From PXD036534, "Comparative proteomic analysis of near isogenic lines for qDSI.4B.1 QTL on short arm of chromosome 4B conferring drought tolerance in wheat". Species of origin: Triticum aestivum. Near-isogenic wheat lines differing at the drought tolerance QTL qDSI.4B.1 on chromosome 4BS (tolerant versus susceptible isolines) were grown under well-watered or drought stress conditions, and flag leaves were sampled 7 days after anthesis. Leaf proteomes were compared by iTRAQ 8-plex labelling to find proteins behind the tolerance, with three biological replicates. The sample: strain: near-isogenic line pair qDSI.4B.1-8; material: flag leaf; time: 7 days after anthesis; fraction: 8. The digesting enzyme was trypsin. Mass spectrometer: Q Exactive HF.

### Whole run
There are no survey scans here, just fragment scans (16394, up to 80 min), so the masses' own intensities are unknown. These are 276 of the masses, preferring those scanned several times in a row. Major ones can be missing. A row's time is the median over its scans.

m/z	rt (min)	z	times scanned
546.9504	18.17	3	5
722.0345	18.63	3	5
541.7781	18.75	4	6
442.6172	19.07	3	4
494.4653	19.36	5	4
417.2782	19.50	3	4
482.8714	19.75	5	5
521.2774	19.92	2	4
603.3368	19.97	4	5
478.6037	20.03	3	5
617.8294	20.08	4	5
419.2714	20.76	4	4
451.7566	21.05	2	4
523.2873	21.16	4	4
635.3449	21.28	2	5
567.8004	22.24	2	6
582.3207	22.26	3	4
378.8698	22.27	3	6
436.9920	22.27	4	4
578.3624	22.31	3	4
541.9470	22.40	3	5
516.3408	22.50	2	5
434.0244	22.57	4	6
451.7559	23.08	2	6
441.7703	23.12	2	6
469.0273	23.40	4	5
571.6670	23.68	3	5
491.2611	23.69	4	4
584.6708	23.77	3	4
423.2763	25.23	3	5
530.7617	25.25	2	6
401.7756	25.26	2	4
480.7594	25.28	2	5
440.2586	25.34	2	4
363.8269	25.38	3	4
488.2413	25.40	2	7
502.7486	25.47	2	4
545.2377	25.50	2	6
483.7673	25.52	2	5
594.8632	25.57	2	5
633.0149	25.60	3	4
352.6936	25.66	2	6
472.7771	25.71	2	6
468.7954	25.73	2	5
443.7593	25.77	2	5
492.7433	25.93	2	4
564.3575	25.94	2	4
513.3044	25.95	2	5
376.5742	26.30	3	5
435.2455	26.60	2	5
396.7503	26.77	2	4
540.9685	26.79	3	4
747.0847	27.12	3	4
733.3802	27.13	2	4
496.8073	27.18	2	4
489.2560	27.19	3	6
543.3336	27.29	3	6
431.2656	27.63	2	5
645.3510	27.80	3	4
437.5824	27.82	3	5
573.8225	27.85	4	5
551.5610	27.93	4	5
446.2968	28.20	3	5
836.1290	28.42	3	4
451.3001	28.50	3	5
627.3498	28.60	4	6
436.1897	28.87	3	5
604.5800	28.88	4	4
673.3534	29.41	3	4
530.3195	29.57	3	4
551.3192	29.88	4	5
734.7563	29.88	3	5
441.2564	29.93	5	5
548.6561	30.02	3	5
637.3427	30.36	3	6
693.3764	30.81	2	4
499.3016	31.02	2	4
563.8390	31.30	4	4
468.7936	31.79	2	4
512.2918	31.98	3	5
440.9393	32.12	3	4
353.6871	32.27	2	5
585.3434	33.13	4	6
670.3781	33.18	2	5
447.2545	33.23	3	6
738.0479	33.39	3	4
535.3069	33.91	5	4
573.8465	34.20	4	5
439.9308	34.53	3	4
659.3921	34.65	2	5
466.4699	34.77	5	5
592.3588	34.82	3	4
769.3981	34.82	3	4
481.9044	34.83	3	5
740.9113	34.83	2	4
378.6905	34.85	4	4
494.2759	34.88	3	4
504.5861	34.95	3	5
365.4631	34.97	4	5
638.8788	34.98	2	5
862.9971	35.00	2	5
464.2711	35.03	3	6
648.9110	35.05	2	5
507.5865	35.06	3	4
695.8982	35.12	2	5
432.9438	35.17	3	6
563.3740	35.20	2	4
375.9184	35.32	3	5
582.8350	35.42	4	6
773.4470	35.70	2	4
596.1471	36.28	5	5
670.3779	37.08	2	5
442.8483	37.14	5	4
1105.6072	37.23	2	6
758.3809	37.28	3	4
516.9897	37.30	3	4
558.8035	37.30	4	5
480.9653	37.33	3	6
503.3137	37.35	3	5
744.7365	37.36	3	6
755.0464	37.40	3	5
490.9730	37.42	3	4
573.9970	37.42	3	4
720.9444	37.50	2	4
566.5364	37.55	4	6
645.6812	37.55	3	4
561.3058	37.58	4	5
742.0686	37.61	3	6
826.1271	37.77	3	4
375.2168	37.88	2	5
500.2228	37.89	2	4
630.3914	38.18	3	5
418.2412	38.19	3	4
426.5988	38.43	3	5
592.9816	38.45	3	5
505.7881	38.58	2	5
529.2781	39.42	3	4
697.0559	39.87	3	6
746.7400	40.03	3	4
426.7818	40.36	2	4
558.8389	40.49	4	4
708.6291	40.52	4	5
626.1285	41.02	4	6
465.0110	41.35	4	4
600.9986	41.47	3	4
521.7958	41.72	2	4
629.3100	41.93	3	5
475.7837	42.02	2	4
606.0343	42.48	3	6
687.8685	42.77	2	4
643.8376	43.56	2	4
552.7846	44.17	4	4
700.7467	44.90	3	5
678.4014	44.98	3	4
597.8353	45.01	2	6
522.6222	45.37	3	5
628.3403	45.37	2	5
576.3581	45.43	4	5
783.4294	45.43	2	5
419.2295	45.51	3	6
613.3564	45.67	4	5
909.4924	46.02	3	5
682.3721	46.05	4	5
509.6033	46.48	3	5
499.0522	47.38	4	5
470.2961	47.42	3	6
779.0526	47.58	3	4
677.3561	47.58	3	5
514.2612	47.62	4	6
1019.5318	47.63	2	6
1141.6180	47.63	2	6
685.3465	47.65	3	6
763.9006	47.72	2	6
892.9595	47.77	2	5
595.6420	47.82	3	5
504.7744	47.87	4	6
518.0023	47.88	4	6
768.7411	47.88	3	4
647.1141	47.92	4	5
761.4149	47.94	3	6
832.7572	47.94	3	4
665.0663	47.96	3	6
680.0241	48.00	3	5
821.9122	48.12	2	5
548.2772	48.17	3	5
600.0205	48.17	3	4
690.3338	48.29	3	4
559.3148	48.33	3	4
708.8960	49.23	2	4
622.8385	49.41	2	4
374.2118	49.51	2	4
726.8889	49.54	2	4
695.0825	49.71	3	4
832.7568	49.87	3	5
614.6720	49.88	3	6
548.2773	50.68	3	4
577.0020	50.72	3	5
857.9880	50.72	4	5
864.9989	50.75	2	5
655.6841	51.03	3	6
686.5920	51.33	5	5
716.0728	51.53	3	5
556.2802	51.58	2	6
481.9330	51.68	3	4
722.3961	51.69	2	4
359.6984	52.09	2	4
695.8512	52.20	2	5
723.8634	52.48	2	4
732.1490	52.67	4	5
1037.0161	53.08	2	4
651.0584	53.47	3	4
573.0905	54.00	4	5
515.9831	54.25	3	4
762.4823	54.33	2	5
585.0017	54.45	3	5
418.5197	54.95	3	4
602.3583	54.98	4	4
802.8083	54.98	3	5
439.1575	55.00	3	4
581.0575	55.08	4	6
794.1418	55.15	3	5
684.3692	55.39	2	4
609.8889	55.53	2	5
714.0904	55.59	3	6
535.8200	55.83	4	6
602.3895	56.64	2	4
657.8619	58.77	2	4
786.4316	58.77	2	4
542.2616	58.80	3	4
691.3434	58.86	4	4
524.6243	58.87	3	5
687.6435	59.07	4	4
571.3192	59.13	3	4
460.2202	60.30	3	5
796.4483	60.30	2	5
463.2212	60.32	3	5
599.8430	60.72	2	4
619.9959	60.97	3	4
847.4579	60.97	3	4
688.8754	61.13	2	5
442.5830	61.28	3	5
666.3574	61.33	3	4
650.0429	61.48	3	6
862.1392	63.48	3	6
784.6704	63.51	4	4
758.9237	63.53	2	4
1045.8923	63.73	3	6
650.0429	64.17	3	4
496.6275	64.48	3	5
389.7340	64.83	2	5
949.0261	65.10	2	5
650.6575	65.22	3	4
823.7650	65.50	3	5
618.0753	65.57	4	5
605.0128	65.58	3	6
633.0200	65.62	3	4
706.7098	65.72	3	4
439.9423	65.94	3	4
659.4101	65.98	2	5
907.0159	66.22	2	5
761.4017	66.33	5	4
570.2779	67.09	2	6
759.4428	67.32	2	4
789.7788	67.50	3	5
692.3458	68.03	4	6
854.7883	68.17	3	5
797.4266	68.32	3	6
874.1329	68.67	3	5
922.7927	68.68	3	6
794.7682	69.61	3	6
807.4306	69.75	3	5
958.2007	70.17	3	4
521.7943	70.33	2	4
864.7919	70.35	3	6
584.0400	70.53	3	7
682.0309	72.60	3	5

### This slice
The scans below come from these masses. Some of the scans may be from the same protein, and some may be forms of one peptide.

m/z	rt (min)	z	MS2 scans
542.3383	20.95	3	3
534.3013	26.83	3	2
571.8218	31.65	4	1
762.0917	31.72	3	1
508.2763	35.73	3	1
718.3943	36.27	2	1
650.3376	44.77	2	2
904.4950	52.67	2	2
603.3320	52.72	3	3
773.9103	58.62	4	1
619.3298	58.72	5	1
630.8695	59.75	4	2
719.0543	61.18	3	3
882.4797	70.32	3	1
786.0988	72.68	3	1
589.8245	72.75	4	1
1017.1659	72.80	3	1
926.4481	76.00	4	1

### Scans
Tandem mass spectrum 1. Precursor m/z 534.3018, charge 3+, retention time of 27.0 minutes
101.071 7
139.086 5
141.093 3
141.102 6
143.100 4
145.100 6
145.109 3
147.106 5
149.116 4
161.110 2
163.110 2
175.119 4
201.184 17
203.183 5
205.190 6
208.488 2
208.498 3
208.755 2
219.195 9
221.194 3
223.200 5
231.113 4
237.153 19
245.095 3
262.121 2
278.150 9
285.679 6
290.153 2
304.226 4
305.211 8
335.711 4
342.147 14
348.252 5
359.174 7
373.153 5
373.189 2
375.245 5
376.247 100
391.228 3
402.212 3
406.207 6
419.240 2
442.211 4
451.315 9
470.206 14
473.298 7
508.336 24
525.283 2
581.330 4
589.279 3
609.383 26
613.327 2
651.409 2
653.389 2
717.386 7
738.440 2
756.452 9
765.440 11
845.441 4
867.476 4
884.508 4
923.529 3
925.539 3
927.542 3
Assignment: [+304.2054]-APPM[+15.9949]QFTGK[+304.2054] (high, 99%)
Interpreted peaks: 101.071 Imm-Q | 245.095 int PM[+15.9949] | 305.211 whole tag | 342.147 int PPM[+15.9949] | 348.252 a1 | 373.153 int PM[+15.9949]Q | 376.247 b1 | 451.315 y1 | 470.206 int PPM[+15.9949]Q | 473.298 b2 | 508.336 y2 | 581.330 y8-CH4SO²⁺ | 609.383 y3 | 613.327 y8²⁺ | 653.389 b4-CH4SO | 717.386 b4 | 738.440 y4-H2O | 756.452 y4 | 845.441 b5 | 867.476 y5-NH3 | 884.508 y5

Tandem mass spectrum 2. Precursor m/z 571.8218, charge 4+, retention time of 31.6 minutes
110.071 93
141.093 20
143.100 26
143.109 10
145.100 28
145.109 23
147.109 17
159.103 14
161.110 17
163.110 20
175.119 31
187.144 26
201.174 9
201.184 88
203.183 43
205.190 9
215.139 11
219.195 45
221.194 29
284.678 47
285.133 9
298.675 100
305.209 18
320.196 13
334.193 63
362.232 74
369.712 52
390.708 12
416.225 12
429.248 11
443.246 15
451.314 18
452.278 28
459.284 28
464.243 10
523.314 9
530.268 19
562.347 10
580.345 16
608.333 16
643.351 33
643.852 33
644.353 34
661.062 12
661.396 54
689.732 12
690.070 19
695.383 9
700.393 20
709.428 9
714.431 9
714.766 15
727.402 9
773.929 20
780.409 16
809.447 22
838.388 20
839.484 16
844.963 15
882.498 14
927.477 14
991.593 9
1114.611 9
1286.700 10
Assignment: [+304.2054]-GPHAAFLATSQEYK[+304.2054]R (high, 99%)
Interpreted peaks: 110.071 Imm-H | 175.119 y1 | 298.675 b3²⁺ | 305.209 whole tag | 334.193 b4²⁺ | 362.232 b1 | 369.712 b5²⁺ | 443.246 b6²⁺ | 459.284 b2 | 608.333 y7²⁺ | 643.852 y8²⁺ | 644.353 y8²⁺ isotope | 700.393 y9²⁺ | 773.929 y10²⁺ | 809.447 y11²⁺ | 844.963 y12²⁺ | 882.498 y4-NH3 | 1114.611 y6 | 1286.700 y8

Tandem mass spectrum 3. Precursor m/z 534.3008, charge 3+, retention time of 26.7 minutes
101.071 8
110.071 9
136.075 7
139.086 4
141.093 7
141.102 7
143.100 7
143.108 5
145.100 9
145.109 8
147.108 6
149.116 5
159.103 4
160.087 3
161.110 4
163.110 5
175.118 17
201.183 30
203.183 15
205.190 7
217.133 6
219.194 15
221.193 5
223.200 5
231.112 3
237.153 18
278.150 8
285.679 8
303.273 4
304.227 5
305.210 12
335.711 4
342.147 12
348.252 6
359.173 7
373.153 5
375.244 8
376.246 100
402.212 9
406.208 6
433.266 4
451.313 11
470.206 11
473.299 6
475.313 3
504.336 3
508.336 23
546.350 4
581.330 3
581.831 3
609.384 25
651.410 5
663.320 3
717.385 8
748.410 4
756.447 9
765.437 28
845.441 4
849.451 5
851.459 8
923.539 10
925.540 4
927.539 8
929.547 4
Same precursor as scan 1 and at about the same time. Recurring here: scan 1's b1, b2, b4, b5, y1, y2, y3 and y4.
Assignment: [+304.2054]-APPM[+15.9949]QFTGK[+304.2054] (high, 99%)
Interpreted peaks: 101.071 Imm-Q | 305.210 whole tag | 342.147 int PPM[+15.9949] | 348.252 a1 | 373.153 int PM[+15.9949]Q | 376.246 b1 | 451.313 y1 | 470.206 int PPM[+15.9949]Q | 473.299 b2 | 508.336 y2 | 609.384 y3 | 717.385 b4 | 756.447 y4 | 845.441 b5

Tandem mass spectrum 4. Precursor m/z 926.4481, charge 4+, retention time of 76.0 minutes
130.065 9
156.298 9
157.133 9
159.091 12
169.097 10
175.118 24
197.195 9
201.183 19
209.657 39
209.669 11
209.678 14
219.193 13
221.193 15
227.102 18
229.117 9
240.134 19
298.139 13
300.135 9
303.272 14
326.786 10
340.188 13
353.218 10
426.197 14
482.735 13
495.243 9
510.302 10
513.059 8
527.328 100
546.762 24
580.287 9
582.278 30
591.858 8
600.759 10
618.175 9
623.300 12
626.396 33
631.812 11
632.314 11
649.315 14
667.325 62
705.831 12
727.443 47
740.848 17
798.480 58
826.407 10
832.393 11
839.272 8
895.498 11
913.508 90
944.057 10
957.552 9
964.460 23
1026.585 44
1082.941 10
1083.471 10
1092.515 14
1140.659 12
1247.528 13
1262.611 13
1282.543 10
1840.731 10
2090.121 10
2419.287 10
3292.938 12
Assignment: RHNSATPAEQAVM[+15.9949]ASEC[+45.9877]GFNTLDALIDATVPAAIR (fairly high, 90%)
Interpreted peaks: 169.097 int PA | 175.118 y1 | 229.117 int LD | 240.134 int PAA | 298.139 int PAE | 353.218 int PAAI | 426.197 int PAEQ | 482.735 b9²⁺ | 495.243 b4 | 510.302 y5-NH3 | 527.328 y5 | 546.762 b10²⁺ | 582.278 b11²⁺ | 623.300 b12-NH3²⁺ | 626.396 y6 | 631.812 b12²⁺ | 632.314 b12²⁺ isotope | 649.315 b6-H2O | 667.325 b6 | 727.443 y7 | 740.848 b14²⁺ | 798.480 y8 | 895.498 y9-H2O | 913.508 y9 | 964.460 b9 | 1026.585 y10 | 1092.515 b10 | 1262.611 b12 | 1282.543 b24²⁺

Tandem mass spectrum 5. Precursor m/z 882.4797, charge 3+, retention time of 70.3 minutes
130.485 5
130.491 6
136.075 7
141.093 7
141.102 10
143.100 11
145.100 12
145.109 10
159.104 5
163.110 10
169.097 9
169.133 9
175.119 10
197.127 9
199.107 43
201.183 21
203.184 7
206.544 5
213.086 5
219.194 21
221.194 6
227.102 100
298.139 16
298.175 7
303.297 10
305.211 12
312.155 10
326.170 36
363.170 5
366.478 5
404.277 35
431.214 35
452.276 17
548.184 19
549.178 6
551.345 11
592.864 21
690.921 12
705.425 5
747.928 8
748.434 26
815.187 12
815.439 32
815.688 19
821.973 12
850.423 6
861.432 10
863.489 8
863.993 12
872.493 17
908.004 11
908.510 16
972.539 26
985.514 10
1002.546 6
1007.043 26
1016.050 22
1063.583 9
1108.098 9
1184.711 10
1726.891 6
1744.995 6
Assignment: [+304.2054]-VFSGGK[+304.2054]PVDFTAESIAPEVS (high, 99%)
Interpreted peaks: 298.139 int APE | 305.211 whole tag | 312.155 int PVD | 326.170 int PEV | 404.277 b1 | 431.214 y4 | 551.345 b2 | 592.864 b6²⁺ | 690.921 b8²⁺ | 748.434 b9²⁺ | 821.973 b10²⁺ | 863.489 b11-H2O²⁺ | 863.993 b11-NH3²⁺ | 872.493 b11²⁺ | 908.004 b12²⁺ | 908.510 b12²⁺ isotope | 972.539 b13²⁺ | 1007.043 b14-H2O²⁺ | 1016.050 b14²⁺ | 1063.583 b15-H2O²⁺ | 1108.098 b16²⁺ | 1184.711 b6

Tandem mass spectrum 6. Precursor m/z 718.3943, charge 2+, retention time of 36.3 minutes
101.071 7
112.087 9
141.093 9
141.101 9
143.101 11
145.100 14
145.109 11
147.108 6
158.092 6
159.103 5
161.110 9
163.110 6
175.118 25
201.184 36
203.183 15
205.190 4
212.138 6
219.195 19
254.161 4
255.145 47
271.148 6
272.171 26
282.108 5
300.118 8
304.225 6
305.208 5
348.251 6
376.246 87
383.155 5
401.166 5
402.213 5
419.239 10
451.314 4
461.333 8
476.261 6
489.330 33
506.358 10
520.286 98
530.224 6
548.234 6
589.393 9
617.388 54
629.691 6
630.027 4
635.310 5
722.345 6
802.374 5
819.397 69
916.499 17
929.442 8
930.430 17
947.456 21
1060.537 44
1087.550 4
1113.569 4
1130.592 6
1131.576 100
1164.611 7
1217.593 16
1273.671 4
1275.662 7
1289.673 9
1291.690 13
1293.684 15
Assignment: [+304.2054]-ALQPSDTFPR (high, 99%)
Interpreted peaks: 101.071 Imm-Q | 112.087 Imm-R-NH3 | 158.092 y1-NH3 | 175.118 y1 | 254.161 y2-H2O | 255.145 y2-NH3 | 272.171 y2 | 282.108 int PSD-H2O | 300.118 int PSD | 348.251 a1 | 376.246 b1 | 401.166 int PSDT | 402.213 y3-NH3 | 419.239 y3 | 461.333 a2 | 489.330 b2 | 520.286 y4 | 548.234 int PSDTF | 589.393 a3 | 617.388 b3 | 635.310 y5 | 722.345 y6 | 802.374 y7-NH3 | 819.397 y7 | 916.499 b6 | 929.442 y8-H2O | 930.430 y8-NH3 | 947.456 y8 | 1060.537 y9 | 1164.611 b8

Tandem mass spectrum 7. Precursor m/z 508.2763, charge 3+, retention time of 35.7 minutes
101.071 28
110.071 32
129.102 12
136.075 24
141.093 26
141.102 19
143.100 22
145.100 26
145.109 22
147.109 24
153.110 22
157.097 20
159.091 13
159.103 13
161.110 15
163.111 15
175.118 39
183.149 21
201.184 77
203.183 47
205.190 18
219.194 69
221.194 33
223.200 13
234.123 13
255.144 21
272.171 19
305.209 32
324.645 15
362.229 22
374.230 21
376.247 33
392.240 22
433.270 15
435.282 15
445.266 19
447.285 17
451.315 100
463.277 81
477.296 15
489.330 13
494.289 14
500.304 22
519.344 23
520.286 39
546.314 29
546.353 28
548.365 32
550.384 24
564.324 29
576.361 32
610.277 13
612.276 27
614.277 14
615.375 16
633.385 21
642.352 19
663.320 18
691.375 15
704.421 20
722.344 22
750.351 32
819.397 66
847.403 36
Compared with scan 6, the neutral mass is about 87.03 Da heavier. Recurring here: scan 6's y1, y2, y4, y6 and y7. Moved by the same mass: scan 6's b1 to 463.277 (b2 here), b2 to 576.361 (b3 here), b3 to 704.421 (b4 here).
Assignment: [+304.2054]-SALQPSDTFPR (high, 99%)
Interpreted peaks: 101.071 Imm-Q | 175.118 y1 | 255.144 y2-NH3 | 272.171 y2 | 305.209 whole tag | 392.240 b1 | 435.282 a2 | 445.266 b2-H2O | 463.277 b2 | 520.286 y4 | 548.365 a3 | 576.361 b3 | 704.421 b4 | 722.344 y6 | 819.397 y7

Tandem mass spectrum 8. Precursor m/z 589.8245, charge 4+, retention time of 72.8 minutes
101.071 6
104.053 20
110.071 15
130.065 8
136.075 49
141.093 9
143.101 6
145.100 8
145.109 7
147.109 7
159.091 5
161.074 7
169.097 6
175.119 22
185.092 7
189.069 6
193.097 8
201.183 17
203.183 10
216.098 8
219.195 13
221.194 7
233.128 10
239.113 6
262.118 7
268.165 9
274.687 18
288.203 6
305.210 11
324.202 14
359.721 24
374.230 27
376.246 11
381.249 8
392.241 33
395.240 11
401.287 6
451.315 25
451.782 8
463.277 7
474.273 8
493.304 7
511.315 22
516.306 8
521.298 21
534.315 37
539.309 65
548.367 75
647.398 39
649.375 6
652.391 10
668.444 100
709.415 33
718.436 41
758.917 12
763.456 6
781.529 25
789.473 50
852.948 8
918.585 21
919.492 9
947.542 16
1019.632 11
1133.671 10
Assignment: [+304.2054]-SFIGMGYYNTHIPAVILR (high, 99%)
Interpreted peaks: 104.053 Imm-M | 110.071 Imm-H | 136.075 Imm-Y | 161.074 int GM-CO | 169.097 int PA | 175.119 y1 | 189.069 int GM | 216.098 int NT | 239.113 int TH | 268.165 int PAV | 288.203 y2 | 305.210 whole tag | 381.249 int IPAV | 392.241 b1 | 401.287 y3 | 511.315 a2 | 521.298 b2-H2O | 539.309 b2 | 652.391 b3 | 668.444 y6 | 709.415 b4 | 758.917 y13²⁺ | 781.529 y7 | 852.948 y15²⁺ | 918.585 y8 | 1019.632 y9 | 1133.671 y10

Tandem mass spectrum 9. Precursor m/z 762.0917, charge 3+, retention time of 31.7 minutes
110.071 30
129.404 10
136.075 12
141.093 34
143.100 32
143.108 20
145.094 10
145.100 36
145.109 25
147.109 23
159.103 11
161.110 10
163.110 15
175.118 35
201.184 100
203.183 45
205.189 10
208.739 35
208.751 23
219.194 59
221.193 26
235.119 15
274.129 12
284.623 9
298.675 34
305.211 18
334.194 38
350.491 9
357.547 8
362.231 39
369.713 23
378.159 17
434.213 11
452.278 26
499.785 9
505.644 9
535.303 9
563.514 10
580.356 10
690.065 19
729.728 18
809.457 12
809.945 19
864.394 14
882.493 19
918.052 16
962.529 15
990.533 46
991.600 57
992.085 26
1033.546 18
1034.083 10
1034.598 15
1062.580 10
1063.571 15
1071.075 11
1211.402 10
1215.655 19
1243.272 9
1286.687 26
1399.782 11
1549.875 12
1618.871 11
The same neutral mass as scan 2, at another charge and at about the same time. The peaks in common include that scan's b1, b3²⁺, b4²⁺, b5²⁺, y1, y8 and y11²⁺.
Assignment: [+304.2054]-GPHAAFLATSQEYK[+304.2054]R (high, 99%)
Interpreted peaks: 110.071 Imm-H | 136.075 Imm-Y | 175.118 y1 | 298.675 b3²⁺ | 305.211 whole tag | 334.194 b4²⁺ | 362.231 b1 | 369.713 b5²⁺ | 499.785 b7²⁺ | 535.303 b8²⁺ | 809.457 y11²⁺ | 882.493 y4-NH3 | 1215.655 y7 | 1286.687 y8 | 1399.782 y9

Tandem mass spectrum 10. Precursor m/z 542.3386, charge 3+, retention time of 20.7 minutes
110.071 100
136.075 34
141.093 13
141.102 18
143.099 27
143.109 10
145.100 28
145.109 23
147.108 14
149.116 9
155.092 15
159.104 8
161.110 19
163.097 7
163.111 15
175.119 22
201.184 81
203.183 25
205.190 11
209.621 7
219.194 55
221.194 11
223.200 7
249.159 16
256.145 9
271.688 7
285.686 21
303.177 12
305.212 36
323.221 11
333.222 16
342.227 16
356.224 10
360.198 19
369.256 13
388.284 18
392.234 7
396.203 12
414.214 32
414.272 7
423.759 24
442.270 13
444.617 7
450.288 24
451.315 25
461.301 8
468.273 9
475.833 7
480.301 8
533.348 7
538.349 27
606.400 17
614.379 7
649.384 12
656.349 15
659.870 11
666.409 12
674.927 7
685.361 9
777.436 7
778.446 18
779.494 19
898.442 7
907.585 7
Assignment: YLHK[+304.2054]LQSK[+304.2054] (high, 99%)
Interpreted peaks: 110.071 Imm-H | 136.075 Imm-Y | 249.159 a2 | 305.212 whole tag | 396.203 b3-H2O | 414.214 b3 | 423.759 b4²⁺ | 450.288 y6³⁺ | 451.315 y1 | 480.301 b5²⁺ | 538.349 y2 | 606.400 y5²⁺ | 649.384 y3-NH3 | 666.409 y3 | 674.927 y6²⁺ | 779.494 y4

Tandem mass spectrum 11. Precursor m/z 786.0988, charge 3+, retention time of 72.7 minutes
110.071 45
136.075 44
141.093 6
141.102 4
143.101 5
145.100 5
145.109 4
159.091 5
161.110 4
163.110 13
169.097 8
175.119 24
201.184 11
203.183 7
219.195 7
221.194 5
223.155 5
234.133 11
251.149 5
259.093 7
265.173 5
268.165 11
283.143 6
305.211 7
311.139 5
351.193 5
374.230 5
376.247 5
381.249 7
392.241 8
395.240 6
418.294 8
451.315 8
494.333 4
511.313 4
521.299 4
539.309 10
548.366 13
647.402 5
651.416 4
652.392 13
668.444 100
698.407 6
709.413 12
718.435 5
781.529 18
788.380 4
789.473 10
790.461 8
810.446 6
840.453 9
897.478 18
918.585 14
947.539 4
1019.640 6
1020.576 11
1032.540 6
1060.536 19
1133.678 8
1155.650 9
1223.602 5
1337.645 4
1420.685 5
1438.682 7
The same neutral mass as scan 8, at another charge and at about the same time. Shared peaks include scan 8's b3, b4, y1, y6, y7, y8, y9 and y10.
Assignment: [+304.2054]-SFIGMGYYNTHIPAVILR (high, 99%)
Interpreted peaks: 110.071 Imm-H | 136.075 Imm-Y | 141.102 int PA-CO | 169.097 int PA | 175.119 y1 | 223.155 int HI-CO | 251.149 int HI | 268.165 int PAV | 305.211 whole tag | 381.249 int IPAV | 392.241 b1 | 494.333 int PAVIL | 511.313 a2 | 521.299 b2-H2O | 539.309 b2 | 651.416 y6-NH3 | 652.392 b3 | 668.444 y6 | 709.413 b4 | 781.529 y7 | 788.380 b11²⁺ | 840.453 b5 | 897.478 b6 | 918.585 y8 | 1019.640 y9 | 1032.540 a7 | 1060.536 b7 | 1133.678 y10 | 1223.602 b8 | 1337.645 b9 | 1420.685 b10-H2O | 1438.682 b10

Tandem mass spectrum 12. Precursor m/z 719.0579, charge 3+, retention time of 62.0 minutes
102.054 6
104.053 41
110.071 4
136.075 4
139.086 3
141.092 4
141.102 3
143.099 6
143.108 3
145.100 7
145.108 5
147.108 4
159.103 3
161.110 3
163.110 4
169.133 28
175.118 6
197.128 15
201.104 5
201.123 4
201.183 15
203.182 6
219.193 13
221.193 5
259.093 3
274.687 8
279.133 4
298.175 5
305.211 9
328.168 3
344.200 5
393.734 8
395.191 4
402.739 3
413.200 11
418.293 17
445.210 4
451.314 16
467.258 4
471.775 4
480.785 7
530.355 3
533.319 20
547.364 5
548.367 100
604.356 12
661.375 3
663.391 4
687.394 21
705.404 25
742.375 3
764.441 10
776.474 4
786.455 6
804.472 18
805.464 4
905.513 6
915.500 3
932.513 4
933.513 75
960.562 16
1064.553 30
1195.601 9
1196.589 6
Assignment: [+304.2054]-LN[+0.9840]ATVEMMPVTDPK[+304.2054] (high, 99%)
Interpreted peaks: 102.054 Imm-E | 104.053 Imm-M | 169.133 int PV-CO | 197.128 int PV | 201.123 int TV | 274.687 y2²⁺ | 298.175 int PVT | 305.211 whole tag | 328.168 int MPV | 413.200 int PVTD | 418.293 b1 | 451.314 y1 | 471.775 y6-H2O²⁺ | 480.785 y6²⁺ | 530.355 y2-H2O | 533.319 b2 | 548.367 y2 | 604.356 b3 | 663.391 y3 | 687.394 b4-H2O | 705.404 b4 | 764.441 y4 | 776.474 a5 | 786.455 b5-H2O | 804.472 b5 | 905.513 a6 | 915.500 b6-H2O | 933.513 b6 | 960.562 y6 | 1064.553 b7 | 1195.601 b8

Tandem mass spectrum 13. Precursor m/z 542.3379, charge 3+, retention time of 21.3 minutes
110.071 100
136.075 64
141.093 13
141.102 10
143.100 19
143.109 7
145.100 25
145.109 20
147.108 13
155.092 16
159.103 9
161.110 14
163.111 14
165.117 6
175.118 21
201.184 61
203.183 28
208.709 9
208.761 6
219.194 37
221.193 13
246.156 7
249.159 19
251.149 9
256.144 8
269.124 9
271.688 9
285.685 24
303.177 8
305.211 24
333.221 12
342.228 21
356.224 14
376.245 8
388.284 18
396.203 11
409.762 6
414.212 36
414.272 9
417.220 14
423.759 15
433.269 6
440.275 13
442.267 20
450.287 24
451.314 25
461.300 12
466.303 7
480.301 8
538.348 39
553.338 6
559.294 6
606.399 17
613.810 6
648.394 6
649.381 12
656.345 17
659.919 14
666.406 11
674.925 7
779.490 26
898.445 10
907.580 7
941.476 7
The same precursor as scan 10. The peaks in common include scan 10's b5²⁺, y1, y2, y3, y4, y5²⁺, y6²⁺ and y6³⁺.
Assignment: YLHK[+304.2054]LQSK[+304.2054] (high, 99%)
Interpreted peaks: 110.071 Imm-H | 136.075 Imm-Y | 249.159 a2 | 305.211 whole tag | 396.203 b3-H2O | 414.212 b3 | 423.759 b4²⁺ | 450.287 y6³⁺ | 451.314 y1 | 480.301 b5²⁺ | 538.348 y2 | 606.399 y5²⁺ | 648.394 y3-H2O | 649.381 y3-NH3 | 666.406 y3 | 674.925 y6²⁺ | 779.490 y4

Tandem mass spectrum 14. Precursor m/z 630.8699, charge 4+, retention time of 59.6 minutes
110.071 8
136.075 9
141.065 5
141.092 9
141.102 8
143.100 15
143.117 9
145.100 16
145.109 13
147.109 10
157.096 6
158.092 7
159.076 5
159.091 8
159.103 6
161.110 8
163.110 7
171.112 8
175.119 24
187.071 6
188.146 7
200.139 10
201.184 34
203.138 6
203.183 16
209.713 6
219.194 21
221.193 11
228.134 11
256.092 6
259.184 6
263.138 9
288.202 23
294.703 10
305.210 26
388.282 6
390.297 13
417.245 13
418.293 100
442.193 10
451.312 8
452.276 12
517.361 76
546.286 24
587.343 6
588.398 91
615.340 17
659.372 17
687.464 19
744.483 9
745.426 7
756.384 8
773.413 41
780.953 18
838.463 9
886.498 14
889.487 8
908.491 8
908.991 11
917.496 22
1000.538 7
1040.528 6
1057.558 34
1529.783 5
Assignment: [+304.2054]-IVAVGTDAK[+304.2054]GNINIEELR (high, 99%)
Interpreted peaks: 141.065 int GT-H2O | 143.117 int VA-CO | 157.096 int VG | 158.092 y1-NH3 | 159.076 int GT | 171.112 int VA | 175.119 y1 | 187.071 int DA | 200.139 int NI-CO | 228.134 int NI | 288.202 y2 | 305.210 whole tag | 390.297 a1 | 417.245 y3 | 418.293 b1 | 517.361 b2 | 546.286 y4 | 588.398 b3 | 659.372 y5 | 687.464 b4 | 744.483 b5 | 745.426 y10²⁺ | 756.384 y6-NH3 | 773.413 y6 | 780.953 y11²⁺ | 838.463 y12²⁺ | 886.498 y7 | 908.491 y14-H2O²⁺ | 908.991 y14-NH3²⁺ | 917.496 y14²⁺ | 1000.538 y8 | 1040.528 y9-NH3 | 1057.558 y9

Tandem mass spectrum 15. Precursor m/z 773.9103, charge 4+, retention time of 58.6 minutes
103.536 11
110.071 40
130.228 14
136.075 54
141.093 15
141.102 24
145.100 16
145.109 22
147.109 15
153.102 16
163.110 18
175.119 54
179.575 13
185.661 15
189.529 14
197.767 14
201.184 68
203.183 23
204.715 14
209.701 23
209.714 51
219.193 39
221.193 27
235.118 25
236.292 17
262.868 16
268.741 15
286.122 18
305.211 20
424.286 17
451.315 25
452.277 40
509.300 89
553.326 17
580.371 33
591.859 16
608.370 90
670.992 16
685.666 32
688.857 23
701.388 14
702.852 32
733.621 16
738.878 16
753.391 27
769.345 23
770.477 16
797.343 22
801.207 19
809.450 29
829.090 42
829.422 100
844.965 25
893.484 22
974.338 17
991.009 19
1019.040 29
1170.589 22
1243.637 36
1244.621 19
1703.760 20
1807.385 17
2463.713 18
Against scan 2, the neutral mass is about 808.35 Da heavier. The peaks in common include that scan's y1, y11²⁺ and y12²⁺. Shifted by that mass, divided by the ion's charge: scan 2's b1 to 1170.589 (b9 here), b3²⁺ to 702.852 (b11²⁺ here).
Assignment: [+304.2054]-FGVPMGYGGPHAAFLATSQEYK[+304.2054]R (fairly high, 90%)
Interpreted peaks: 110.071 Imm-H | 136.075 Imm-Y | 175.119 y1 | 286.122 int PMG | 305.211 whole tag | 424.286 a1 | 452.277 b1 | 509.300 b2 | 580.371 a3 | 608.370 b3 | 702.852 b11²⁺ | 770.477 y3 | 809.450 y11²⁺ | 829.090 y20³⁺ | 829.422 y20³⁺ isotope | 844.965 y12²⁺ | 893.484 b6 | 1019.040 y16²⁺ | 1170.589 b9

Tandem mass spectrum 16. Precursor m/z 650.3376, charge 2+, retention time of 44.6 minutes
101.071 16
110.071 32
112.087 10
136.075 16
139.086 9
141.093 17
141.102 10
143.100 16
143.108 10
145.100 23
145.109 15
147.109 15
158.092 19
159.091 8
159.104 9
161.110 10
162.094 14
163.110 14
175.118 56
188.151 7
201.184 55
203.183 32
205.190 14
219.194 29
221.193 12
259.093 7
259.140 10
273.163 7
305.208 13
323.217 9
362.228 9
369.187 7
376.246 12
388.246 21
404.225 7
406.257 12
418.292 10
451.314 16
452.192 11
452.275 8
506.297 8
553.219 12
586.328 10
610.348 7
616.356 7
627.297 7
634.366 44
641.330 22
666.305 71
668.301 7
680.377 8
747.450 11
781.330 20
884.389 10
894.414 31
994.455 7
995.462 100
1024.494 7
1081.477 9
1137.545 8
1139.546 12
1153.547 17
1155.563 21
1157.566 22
Assignment: [+304.2054]-TIDIC[+45.9877]QTR (high, 99%)
Interpreted peaks: 101.071 Imm-Q | 112.087 Imm-R-NH3 | 158.092 y1-NH3 | 175.118 y1 | 259.140 y2-NH3 | 305.208 whole tag | 404.225 y3 | 406.257 b1 | 553.219 y4 | 616.356 b3-H2O | 634.366 b3 | 641.330 parent-H2O²⁺ | 666.305 y5 | 747.450 b4 | 781.330 y6 | 894.414 y7 | 1024.494 b6

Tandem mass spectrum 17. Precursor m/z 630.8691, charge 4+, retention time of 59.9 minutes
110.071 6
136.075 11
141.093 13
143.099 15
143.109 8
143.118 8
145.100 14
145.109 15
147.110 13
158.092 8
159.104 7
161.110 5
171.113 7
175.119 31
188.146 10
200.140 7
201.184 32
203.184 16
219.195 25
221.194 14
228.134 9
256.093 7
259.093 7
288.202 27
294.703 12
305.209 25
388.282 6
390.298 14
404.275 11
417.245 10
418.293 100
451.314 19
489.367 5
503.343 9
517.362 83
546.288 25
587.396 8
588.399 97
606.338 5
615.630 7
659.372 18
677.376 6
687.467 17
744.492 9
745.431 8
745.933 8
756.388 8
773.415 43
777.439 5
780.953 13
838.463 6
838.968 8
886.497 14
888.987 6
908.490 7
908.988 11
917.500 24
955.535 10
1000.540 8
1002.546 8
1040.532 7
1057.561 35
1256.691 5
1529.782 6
Same precursor as scan 14 and at about the same time. Shared peaks include scan 14's y6, y7, y8, y9, y10²⁺, y11²⁺, y12²⁺ and y14²⁺.
Assignment: [+304.2054]-IVAVGTDAK[+304.2054]GNINIEELR (high, 99%)
Interpreted peaks: 143.118 int VA-CO | 158.092 y1-NH3 | 171.113 int VA | 175.119 y1 | 200.140 int NI-CO | 228.134 int NI | 259.093 int EE | 288.202 y2 | 305.209 whole tag | 390.298 a1 | 417.245 y3 | 418.293 b1 | 489.367 a2 | 517.362 b2 | 546.288 y4 | 588.399 b3 | 659.372 y5 | 687.467 b4 | 744.492 b5 | 745.431 y10²⁺ | 745.933 y10²⁺ isotope | 756.388 y6-NH3 | 773.415 y6 | 780.953 y11²⁺ | 838.463 y12²⁺ | 838.968 y12²⁺ isotope | 886.497 y7 | 888.987 y13²⁺ | 908.490 y14-H2O²⁺ | 908.988 y14-NH3²⁺ | 917.500 y14²⁺ | 1000.540 y8 | 1002.546 y16²⁺ | 1040.532 y9-NH3 | 1057.561 y9

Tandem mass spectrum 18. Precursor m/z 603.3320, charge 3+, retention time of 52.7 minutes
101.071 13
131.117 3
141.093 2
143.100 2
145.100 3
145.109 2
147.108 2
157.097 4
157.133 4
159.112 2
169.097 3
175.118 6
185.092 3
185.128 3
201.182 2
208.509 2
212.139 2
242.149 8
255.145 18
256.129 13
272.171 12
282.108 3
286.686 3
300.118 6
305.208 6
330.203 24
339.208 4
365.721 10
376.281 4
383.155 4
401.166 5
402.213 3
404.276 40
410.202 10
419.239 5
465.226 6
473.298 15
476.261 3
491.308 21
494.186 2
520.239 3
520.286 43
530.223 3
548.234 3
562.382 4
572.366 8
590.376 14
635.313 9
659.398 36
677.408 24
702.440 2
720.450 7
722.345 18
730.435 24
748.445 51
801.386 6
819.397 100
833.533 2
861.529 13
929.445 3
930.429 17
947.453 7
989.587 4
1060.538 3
Relative to scan 7, the neutral mass is about 285.17 Da heavier. Shared peaks include that scan's y1, y2, y4, y6 and y7. Shifted by that mass: scan 7's b1 to 677.408 (b4 here), b2 to 748.445 (b5 here), b3 to 861.529 (b6 here), b4 to 989.587 (b7 here).
Assignment: [+304.2054]-VSVSALQPSDTFPR (high, 99%)
Interpreted peaks: 101.071 Imm-Q | 157.097 int PS-CO | 157.133 int AL-CO | 175.118 y1 | 185.092 int PS | 185.128 int AL | 242.149 int LQ | 255.145 y2-NH3 | 272.171 y2 | 282.108 int PSD-H2O | 300.118 int PSD | 376.281 a1 | 401.166 int PSDT | 402.213 y3-NH3 | 404.276 b1 | 410.202 y7²⁺ | 419.239 y3 | 465.226 y8-H2O²⁺ | 473.298 b2-H2O | 491.308 b2 | 520.286 y4 | 548.234 int PSDTF | 562.382 a3 | 572.366 b3-H2O | 590.376 b3 | 635.313 y5 | 659.398 b4-H2O | 677.408 b4 | 720.450 a5 | 722.345 y6 | 730.435 b5-H2O | 748.445 b5 | 801.386 y7-H2O | 819.397 y7 | 833.533 a6 | 861.529 b6 | 929.445 y8-H2O | 930.429 y8-NH3 | 947.453 y8 | 989.587 b7 | 1060.538 y9

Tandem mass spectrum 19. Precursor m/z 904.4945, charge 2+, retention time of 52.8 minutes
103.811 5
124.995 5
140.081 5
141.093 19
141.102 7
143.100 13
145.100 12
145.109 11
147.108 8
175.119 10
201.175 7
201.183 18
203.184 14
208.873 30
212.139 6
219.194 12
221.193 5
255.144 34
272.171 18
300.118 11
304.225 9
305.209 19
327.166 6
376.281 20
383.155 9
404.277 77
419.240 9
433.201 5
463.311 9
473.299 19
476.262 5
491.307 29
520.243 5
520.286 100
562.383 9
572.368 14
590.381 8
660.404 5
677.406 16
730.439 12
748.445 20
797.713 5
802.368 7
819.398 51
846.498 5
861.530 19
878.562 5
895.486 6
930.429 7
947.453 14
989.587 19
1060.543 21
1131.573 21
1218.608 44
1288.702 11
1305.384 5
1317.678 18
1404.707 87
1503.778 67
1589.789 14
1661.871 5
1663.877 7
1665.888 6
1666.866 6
Same neutral mass as scan 18, at another charge and at about the same time. Shared peaks include that scan's b7, y1, y2, y3, y4, y7, y8 and y9.
Assignment: [+304.2054]-VSVSALQPSDTFPR (high, 99%)
Interpreted peaks: 175.119 y1 | 255.144 y2-NH3 | 272.171 y2 | 300.118 int PSD | 305.209 whole tag | 376.281 a1 | 404.277 b1 | 419.240 y3 | 463.311 a2 | 473.299 b2-H2O | 491.307 b2 | 520.286 y4 | 562.383 a3 | 572.368 b3-H2O | 590.381 b3 | 677.406 b4 | 730.439 b5-H2O | 748.445 b5 | 802.368 y7-NH3 | 819.398 y7 | 861.530 b6 | 895.486 parent-H2O²⁺ | 930.429 y8-NH3 | 947.453 y8 | 989.587 b7 | 1060.543 y9 | 1131.573 y10 | 1218.608 y11 | 1288.702 b10 | 1317.678 y12 | 1404.707 y13

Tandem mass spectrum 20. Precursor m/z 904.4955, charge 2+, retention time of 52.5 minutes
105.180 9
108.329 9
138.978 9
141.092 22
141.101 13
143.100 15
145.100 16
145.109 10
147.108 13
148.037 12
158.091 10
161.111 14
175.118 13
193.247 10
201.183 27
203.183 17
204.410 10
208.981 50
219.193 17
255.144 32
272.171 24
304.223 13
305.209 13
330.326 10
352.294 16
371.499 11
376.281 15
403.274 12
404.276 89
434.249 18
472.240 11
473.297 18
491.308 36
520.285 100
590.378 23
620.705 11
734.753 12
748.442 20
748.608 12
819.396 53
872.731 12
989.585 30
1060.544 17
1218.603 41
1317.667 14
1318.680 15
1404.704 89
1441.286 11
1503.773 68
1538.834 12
The same precursor as scan 19 and at about the same time. The peaks in common include scan 19's y1, y2, y4, y7, y9, y11, y12 and y13.
Assignment: [+304.2054]-VSVSALQPSDTFPR (high, 99%)
Interpreted peaks: 158.091 y1-NH3 | 175.118 y1 | 255.144 y2-NH3 | 272.171 y2 | 305.209 whole tag | 376.281 a1 | 404.276 b1 | 473.297 b2-H2O | 491.308 b2 | 520.285 y4 | 590.378 b3 | 748.442 b5 | 819.396 y7 | 989.585 b7 | 1060.544 y9 | 1218.603 y11 | 1317.667 y12 | 1318.680 y12 isotope | 1404.704 y13

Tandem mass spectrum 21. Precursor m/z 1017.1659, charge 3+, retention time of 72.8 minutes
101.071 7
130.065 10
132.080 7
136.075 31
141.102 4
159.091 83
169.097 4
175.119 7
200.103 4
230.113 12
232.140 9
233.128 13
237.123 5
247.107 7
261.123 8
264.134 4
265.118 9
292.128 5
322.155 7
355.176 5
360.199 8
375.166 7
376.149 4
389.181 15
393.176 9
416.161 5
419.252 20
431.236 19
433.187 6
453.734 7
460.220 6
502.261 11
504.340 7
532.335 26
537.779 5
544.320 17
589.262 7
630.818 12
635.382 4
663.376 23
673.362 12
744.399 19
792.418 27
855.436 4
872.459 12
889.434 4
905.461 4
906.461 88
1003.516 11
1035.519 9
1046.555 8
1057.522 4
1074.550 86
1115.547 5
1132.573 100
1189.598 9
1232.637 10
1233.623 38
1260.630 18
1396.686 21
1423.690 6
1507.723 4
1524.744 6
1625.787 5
Assignment: [+304.2054]-NLMENPAWYTQYTPYQAEIAQGR picked at isotope +1 (high, 99%)
Interpreted peaks: 101.071 Imm-Q | 136.075 Imm-Y | 141.102 int PA-CO | 159.091 Imm-W | 169.097 int PA | 175.119 y1 | 200.103 int QA | 230.113 int TQ | 232.140 y2 | 233.128 int PY-CO | 237.123 int YT-CO | 247.107 int YT-H2O | 261.123 int PY | 264.134 int QY-CO | 265.118 int YT | 292.128 int QY | 355.176 int PAW | 360.199 y3 | 375.166 int YTQ-H2O | 389.181 int PYQ | 393.176 int YTQ | 419.252 b1 | 431.236 y4 | 460.220 int PYQA | 504.340 a2 | 532.335 b2 | 544.320 y5 | 589.262 int PYQAE | 635.382 a3 | 663.376 b3 | 673.362 y6 | 744.399 y7 | 792.418 b4 | 855.436 y8-NH3 | 872.459 y8 | 889.434 b5-NH3 | 906.461 b5 | 1003.516 b6 | 1035.519 y9 | 1046.555 a7 | 1057.522 b7-NH3 | 1074.550 b7 | 1115.547 y10-NH3 | 1132.573 y10 | 1232.637 a8 | 1233.623 y11 | 1260.630 b8 | 1396.686 y12 | 1423.690 b9 | 1507.723 b10-NH3 | 1524.744 b10 | 1625.787 y14

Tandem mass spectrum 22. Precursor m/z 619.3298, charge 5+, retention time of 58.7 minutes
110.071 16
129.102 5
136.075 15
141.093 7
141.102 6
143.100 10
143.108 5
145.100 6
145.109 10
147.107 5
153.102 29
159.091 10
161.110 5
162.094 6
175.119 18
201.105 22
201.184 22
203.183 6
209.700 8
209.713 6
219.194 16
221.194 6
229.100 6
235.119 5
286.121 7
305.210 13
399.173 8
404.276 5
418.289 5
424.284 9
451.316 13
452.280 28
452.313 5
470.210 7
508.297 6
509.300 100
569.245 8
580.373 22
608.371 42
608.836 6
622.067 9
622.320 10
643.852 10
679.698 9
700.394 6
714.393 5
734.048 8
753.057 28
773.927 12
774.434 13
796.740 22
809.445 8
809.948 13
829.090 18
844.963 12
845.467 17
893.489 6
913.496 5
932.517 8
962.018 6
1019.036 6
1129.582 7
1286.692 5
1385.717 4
The same neutral mass as scan 15, in a different charge state and at about the same time. Recurring here: scan 15's b2, b3, b6, y1, y11²⁺, y12²⁺, y16²⁺ and y20³⁺.
Assignment: [+304.2054]-FGVPMGYGGPHAAFLATSQEYK[+304.2054]R (high, 99%)
Interpreted peaks: 110.071 Imm-H | 136.075 Imm-Y | 175.119 y1 | 201.105 int PM-CO | 229.100 int PM | 235.119 int PH | 286.121 int PMG | 305.210 whole tag | 424.284 a1 | 452.280 b1 | 509.300 b2 | 580.373 a3 | 608.371 b3 | 643.852 y8²⁺ | 679.698 y16³⁺ | 700.394 y9²⁺ | 734.048 y17³⁺ | 753.057 y18³⁺ | 773.927 y10²⁺ | 774.434 y10²⁺ isotope | 796.740 y19³⁺ | 809.445 y11²⁺ | 809.948 y11²⁺ isotope | 829.090 y20³⁺ | 844.963 y12²⁺ | 845.467 y12²⁺ isotope | 893.489 b6 | 913.496 y13²⁺ | 962.018 y14²⁺ | 1019.036 y16²⁺ | 1286.692 y8

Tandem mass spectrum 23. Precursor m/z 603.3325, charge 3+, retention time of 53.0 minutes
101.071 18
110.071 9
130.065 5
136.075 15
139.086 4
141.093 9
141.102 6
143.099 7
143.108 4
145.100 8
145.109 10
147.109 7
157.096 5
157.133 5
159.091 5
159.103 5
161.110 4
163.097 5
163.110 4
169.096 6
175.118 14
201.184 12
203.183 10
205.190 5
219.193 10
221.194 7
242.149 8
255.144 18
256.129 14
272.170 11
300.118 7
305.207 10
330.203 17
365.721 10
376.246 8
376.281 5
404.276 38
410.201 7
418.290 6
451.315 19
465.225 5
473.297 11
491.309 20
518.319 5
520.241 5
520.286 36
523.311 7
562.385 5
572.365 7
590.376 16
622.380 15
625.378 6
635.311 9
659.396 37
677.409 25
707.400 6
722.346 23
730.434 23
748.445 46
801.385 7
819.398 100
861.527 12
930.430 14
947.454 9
Same neutral mass as scan 20, in a different charge state and at about the same time. The peaks in common include that scan's b1, b2, b3, b5, y1, y2, y4 and y7.
Assignment: [+304.2054]-VSVSALQPSDTFPR (high, 99%)
Interpreted peaks: 101.071 Imm-Q | 175.118 y1 | 242.149 int LQ | 255.144 y2-NH3 | 272.170 y2 | 300.118 int PSD | 376.281 a1 | 404.276 b1 | 410.201 y7²⁺ | 465.225 y8-H2O²⁺ | 473.297 b2-H2O | 491.309 b2 | 520.286 y4 | 562.385 a3 | 572.365 b3-H2O | 590.376 b3 | 635.311 y5 | 659.396 b4-H2O | 677.409 b4 | 722.346 y6 | 730.434 b5-H2O | 748.445 b5 | 801.385 y7-H2O | 819.398 y7 | 861.527 b6 | 930.430 y8-NH3 | 947.454 y8

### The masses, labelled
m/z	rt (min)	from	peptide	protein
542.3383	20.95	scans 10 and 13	YLHK[+304.2054]LQSK[+304.2054]	Glycine cleavage system P protein (A0A9R1JUM5)
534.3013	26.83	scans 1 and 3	[+304.2054]-APPM[+15.9949]QFTGK[+304.2054]	Glycine cleavage system P protein (A0A9R1JUM5)
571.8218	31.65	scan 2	[+304.2054]-GPHAAFLATSQEYK[+304.2054]R	Glycine cleavage system P protein (A0A9R1JUM5)
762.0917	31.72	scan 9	[+304.2054]-GPHAAFLATSQEYK[+304.2054]R	Glycine cleavage system P protein (A0A9R1JUM5)
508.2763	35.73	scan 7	[+304.2054]-SALQPSDTFPR	Glycine cleavage system P protein (A0A9R1JUM5)
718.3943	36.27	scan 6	[+304.2054]-ALQPSDTFPR	Glycine cleavage system P protein (A0A9R1JUM5)
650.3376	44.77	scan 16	[+304.2054]-TIDIC[+45.9877]QTR	Glycine cleavage system P protein (A0A9R1JUM5)
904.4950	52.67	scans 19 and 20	[+304.2054]-VSVSALQPSDTFPR	Glycine cleavage system P protein (A0A9R1JUM5)
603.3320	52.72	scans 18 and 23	[+304.2054]-VSVSALQPSDTFPR	Glycine cleavage system P protein (A0A9R1JUM5)
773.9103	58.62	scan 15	[+304.2054]-FGVPMGYGGPHAAFLATSQEYK[+304.2054]R	Glycine cleavage system P protein (A0A9R1JUM5)
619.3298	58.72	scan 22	[+304.2054]-FGVPMGYGGPHAAFLATSQEYK[+304.2054]R	Glycine cleavage system P protein (A0A9R1JUM5)
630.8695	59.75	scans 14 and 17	[+304.2054]-IVAVGTDAK[+304.2054]GNINIEELR	Glycine cleavage system P protein (A0A9R1JUM5)
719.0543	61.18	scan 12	[+304.2054]-LN[+0.9840]ATVEMMPVTDPK[+304.2054]	Glycine cleavage system P protein (A0A9R1JUM5)
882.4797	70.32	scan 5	[+304.2054]-VFSGGK[+304.2054]PVDFTAESIAPEVS	Glycine cleavage system P protein (A0A9R1JUM5)
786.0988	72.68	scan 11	[+304.2054]-SFIGMGYYNTHIPAVILR	Glycine cleavage system P protein (A0A9R1JUM5)
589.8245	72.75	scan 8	[+304.2054]-SFIGMGYYNTHIPAVILR	Glycine cleavage system P protein (A0A9R1JUM5)
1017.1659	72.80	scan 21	[+304.2054]-NLMENPAWYTQYTPYQAEIAQGR picked at isotope +1	Glycine cleavage system P protein (A0A9R1JUM5)
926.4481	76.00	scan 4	RHNSATPAEQAVM[+15.9949]ASEC[+45.9877]GFNTLDALIDATVPAAIR	Glycine cleavage system P protein (A0A9R1JUM5)

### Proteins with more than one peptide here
- Scans 1, 2, 3, 4, 5, 6, 7, 8, 9, 10, 11, 12, 13, 14, 15, 16, 17, 18, 19, 20, 21, 22 and 23: 14 peptides of Glycine cleavage system P protein (LOC123070375, A0A9R1JUM5). These scans cover residues 59-116, 142-182, 241-248, 332-354, 499-518, 549-556, 574-587 and 677-694 of its 1031 residues.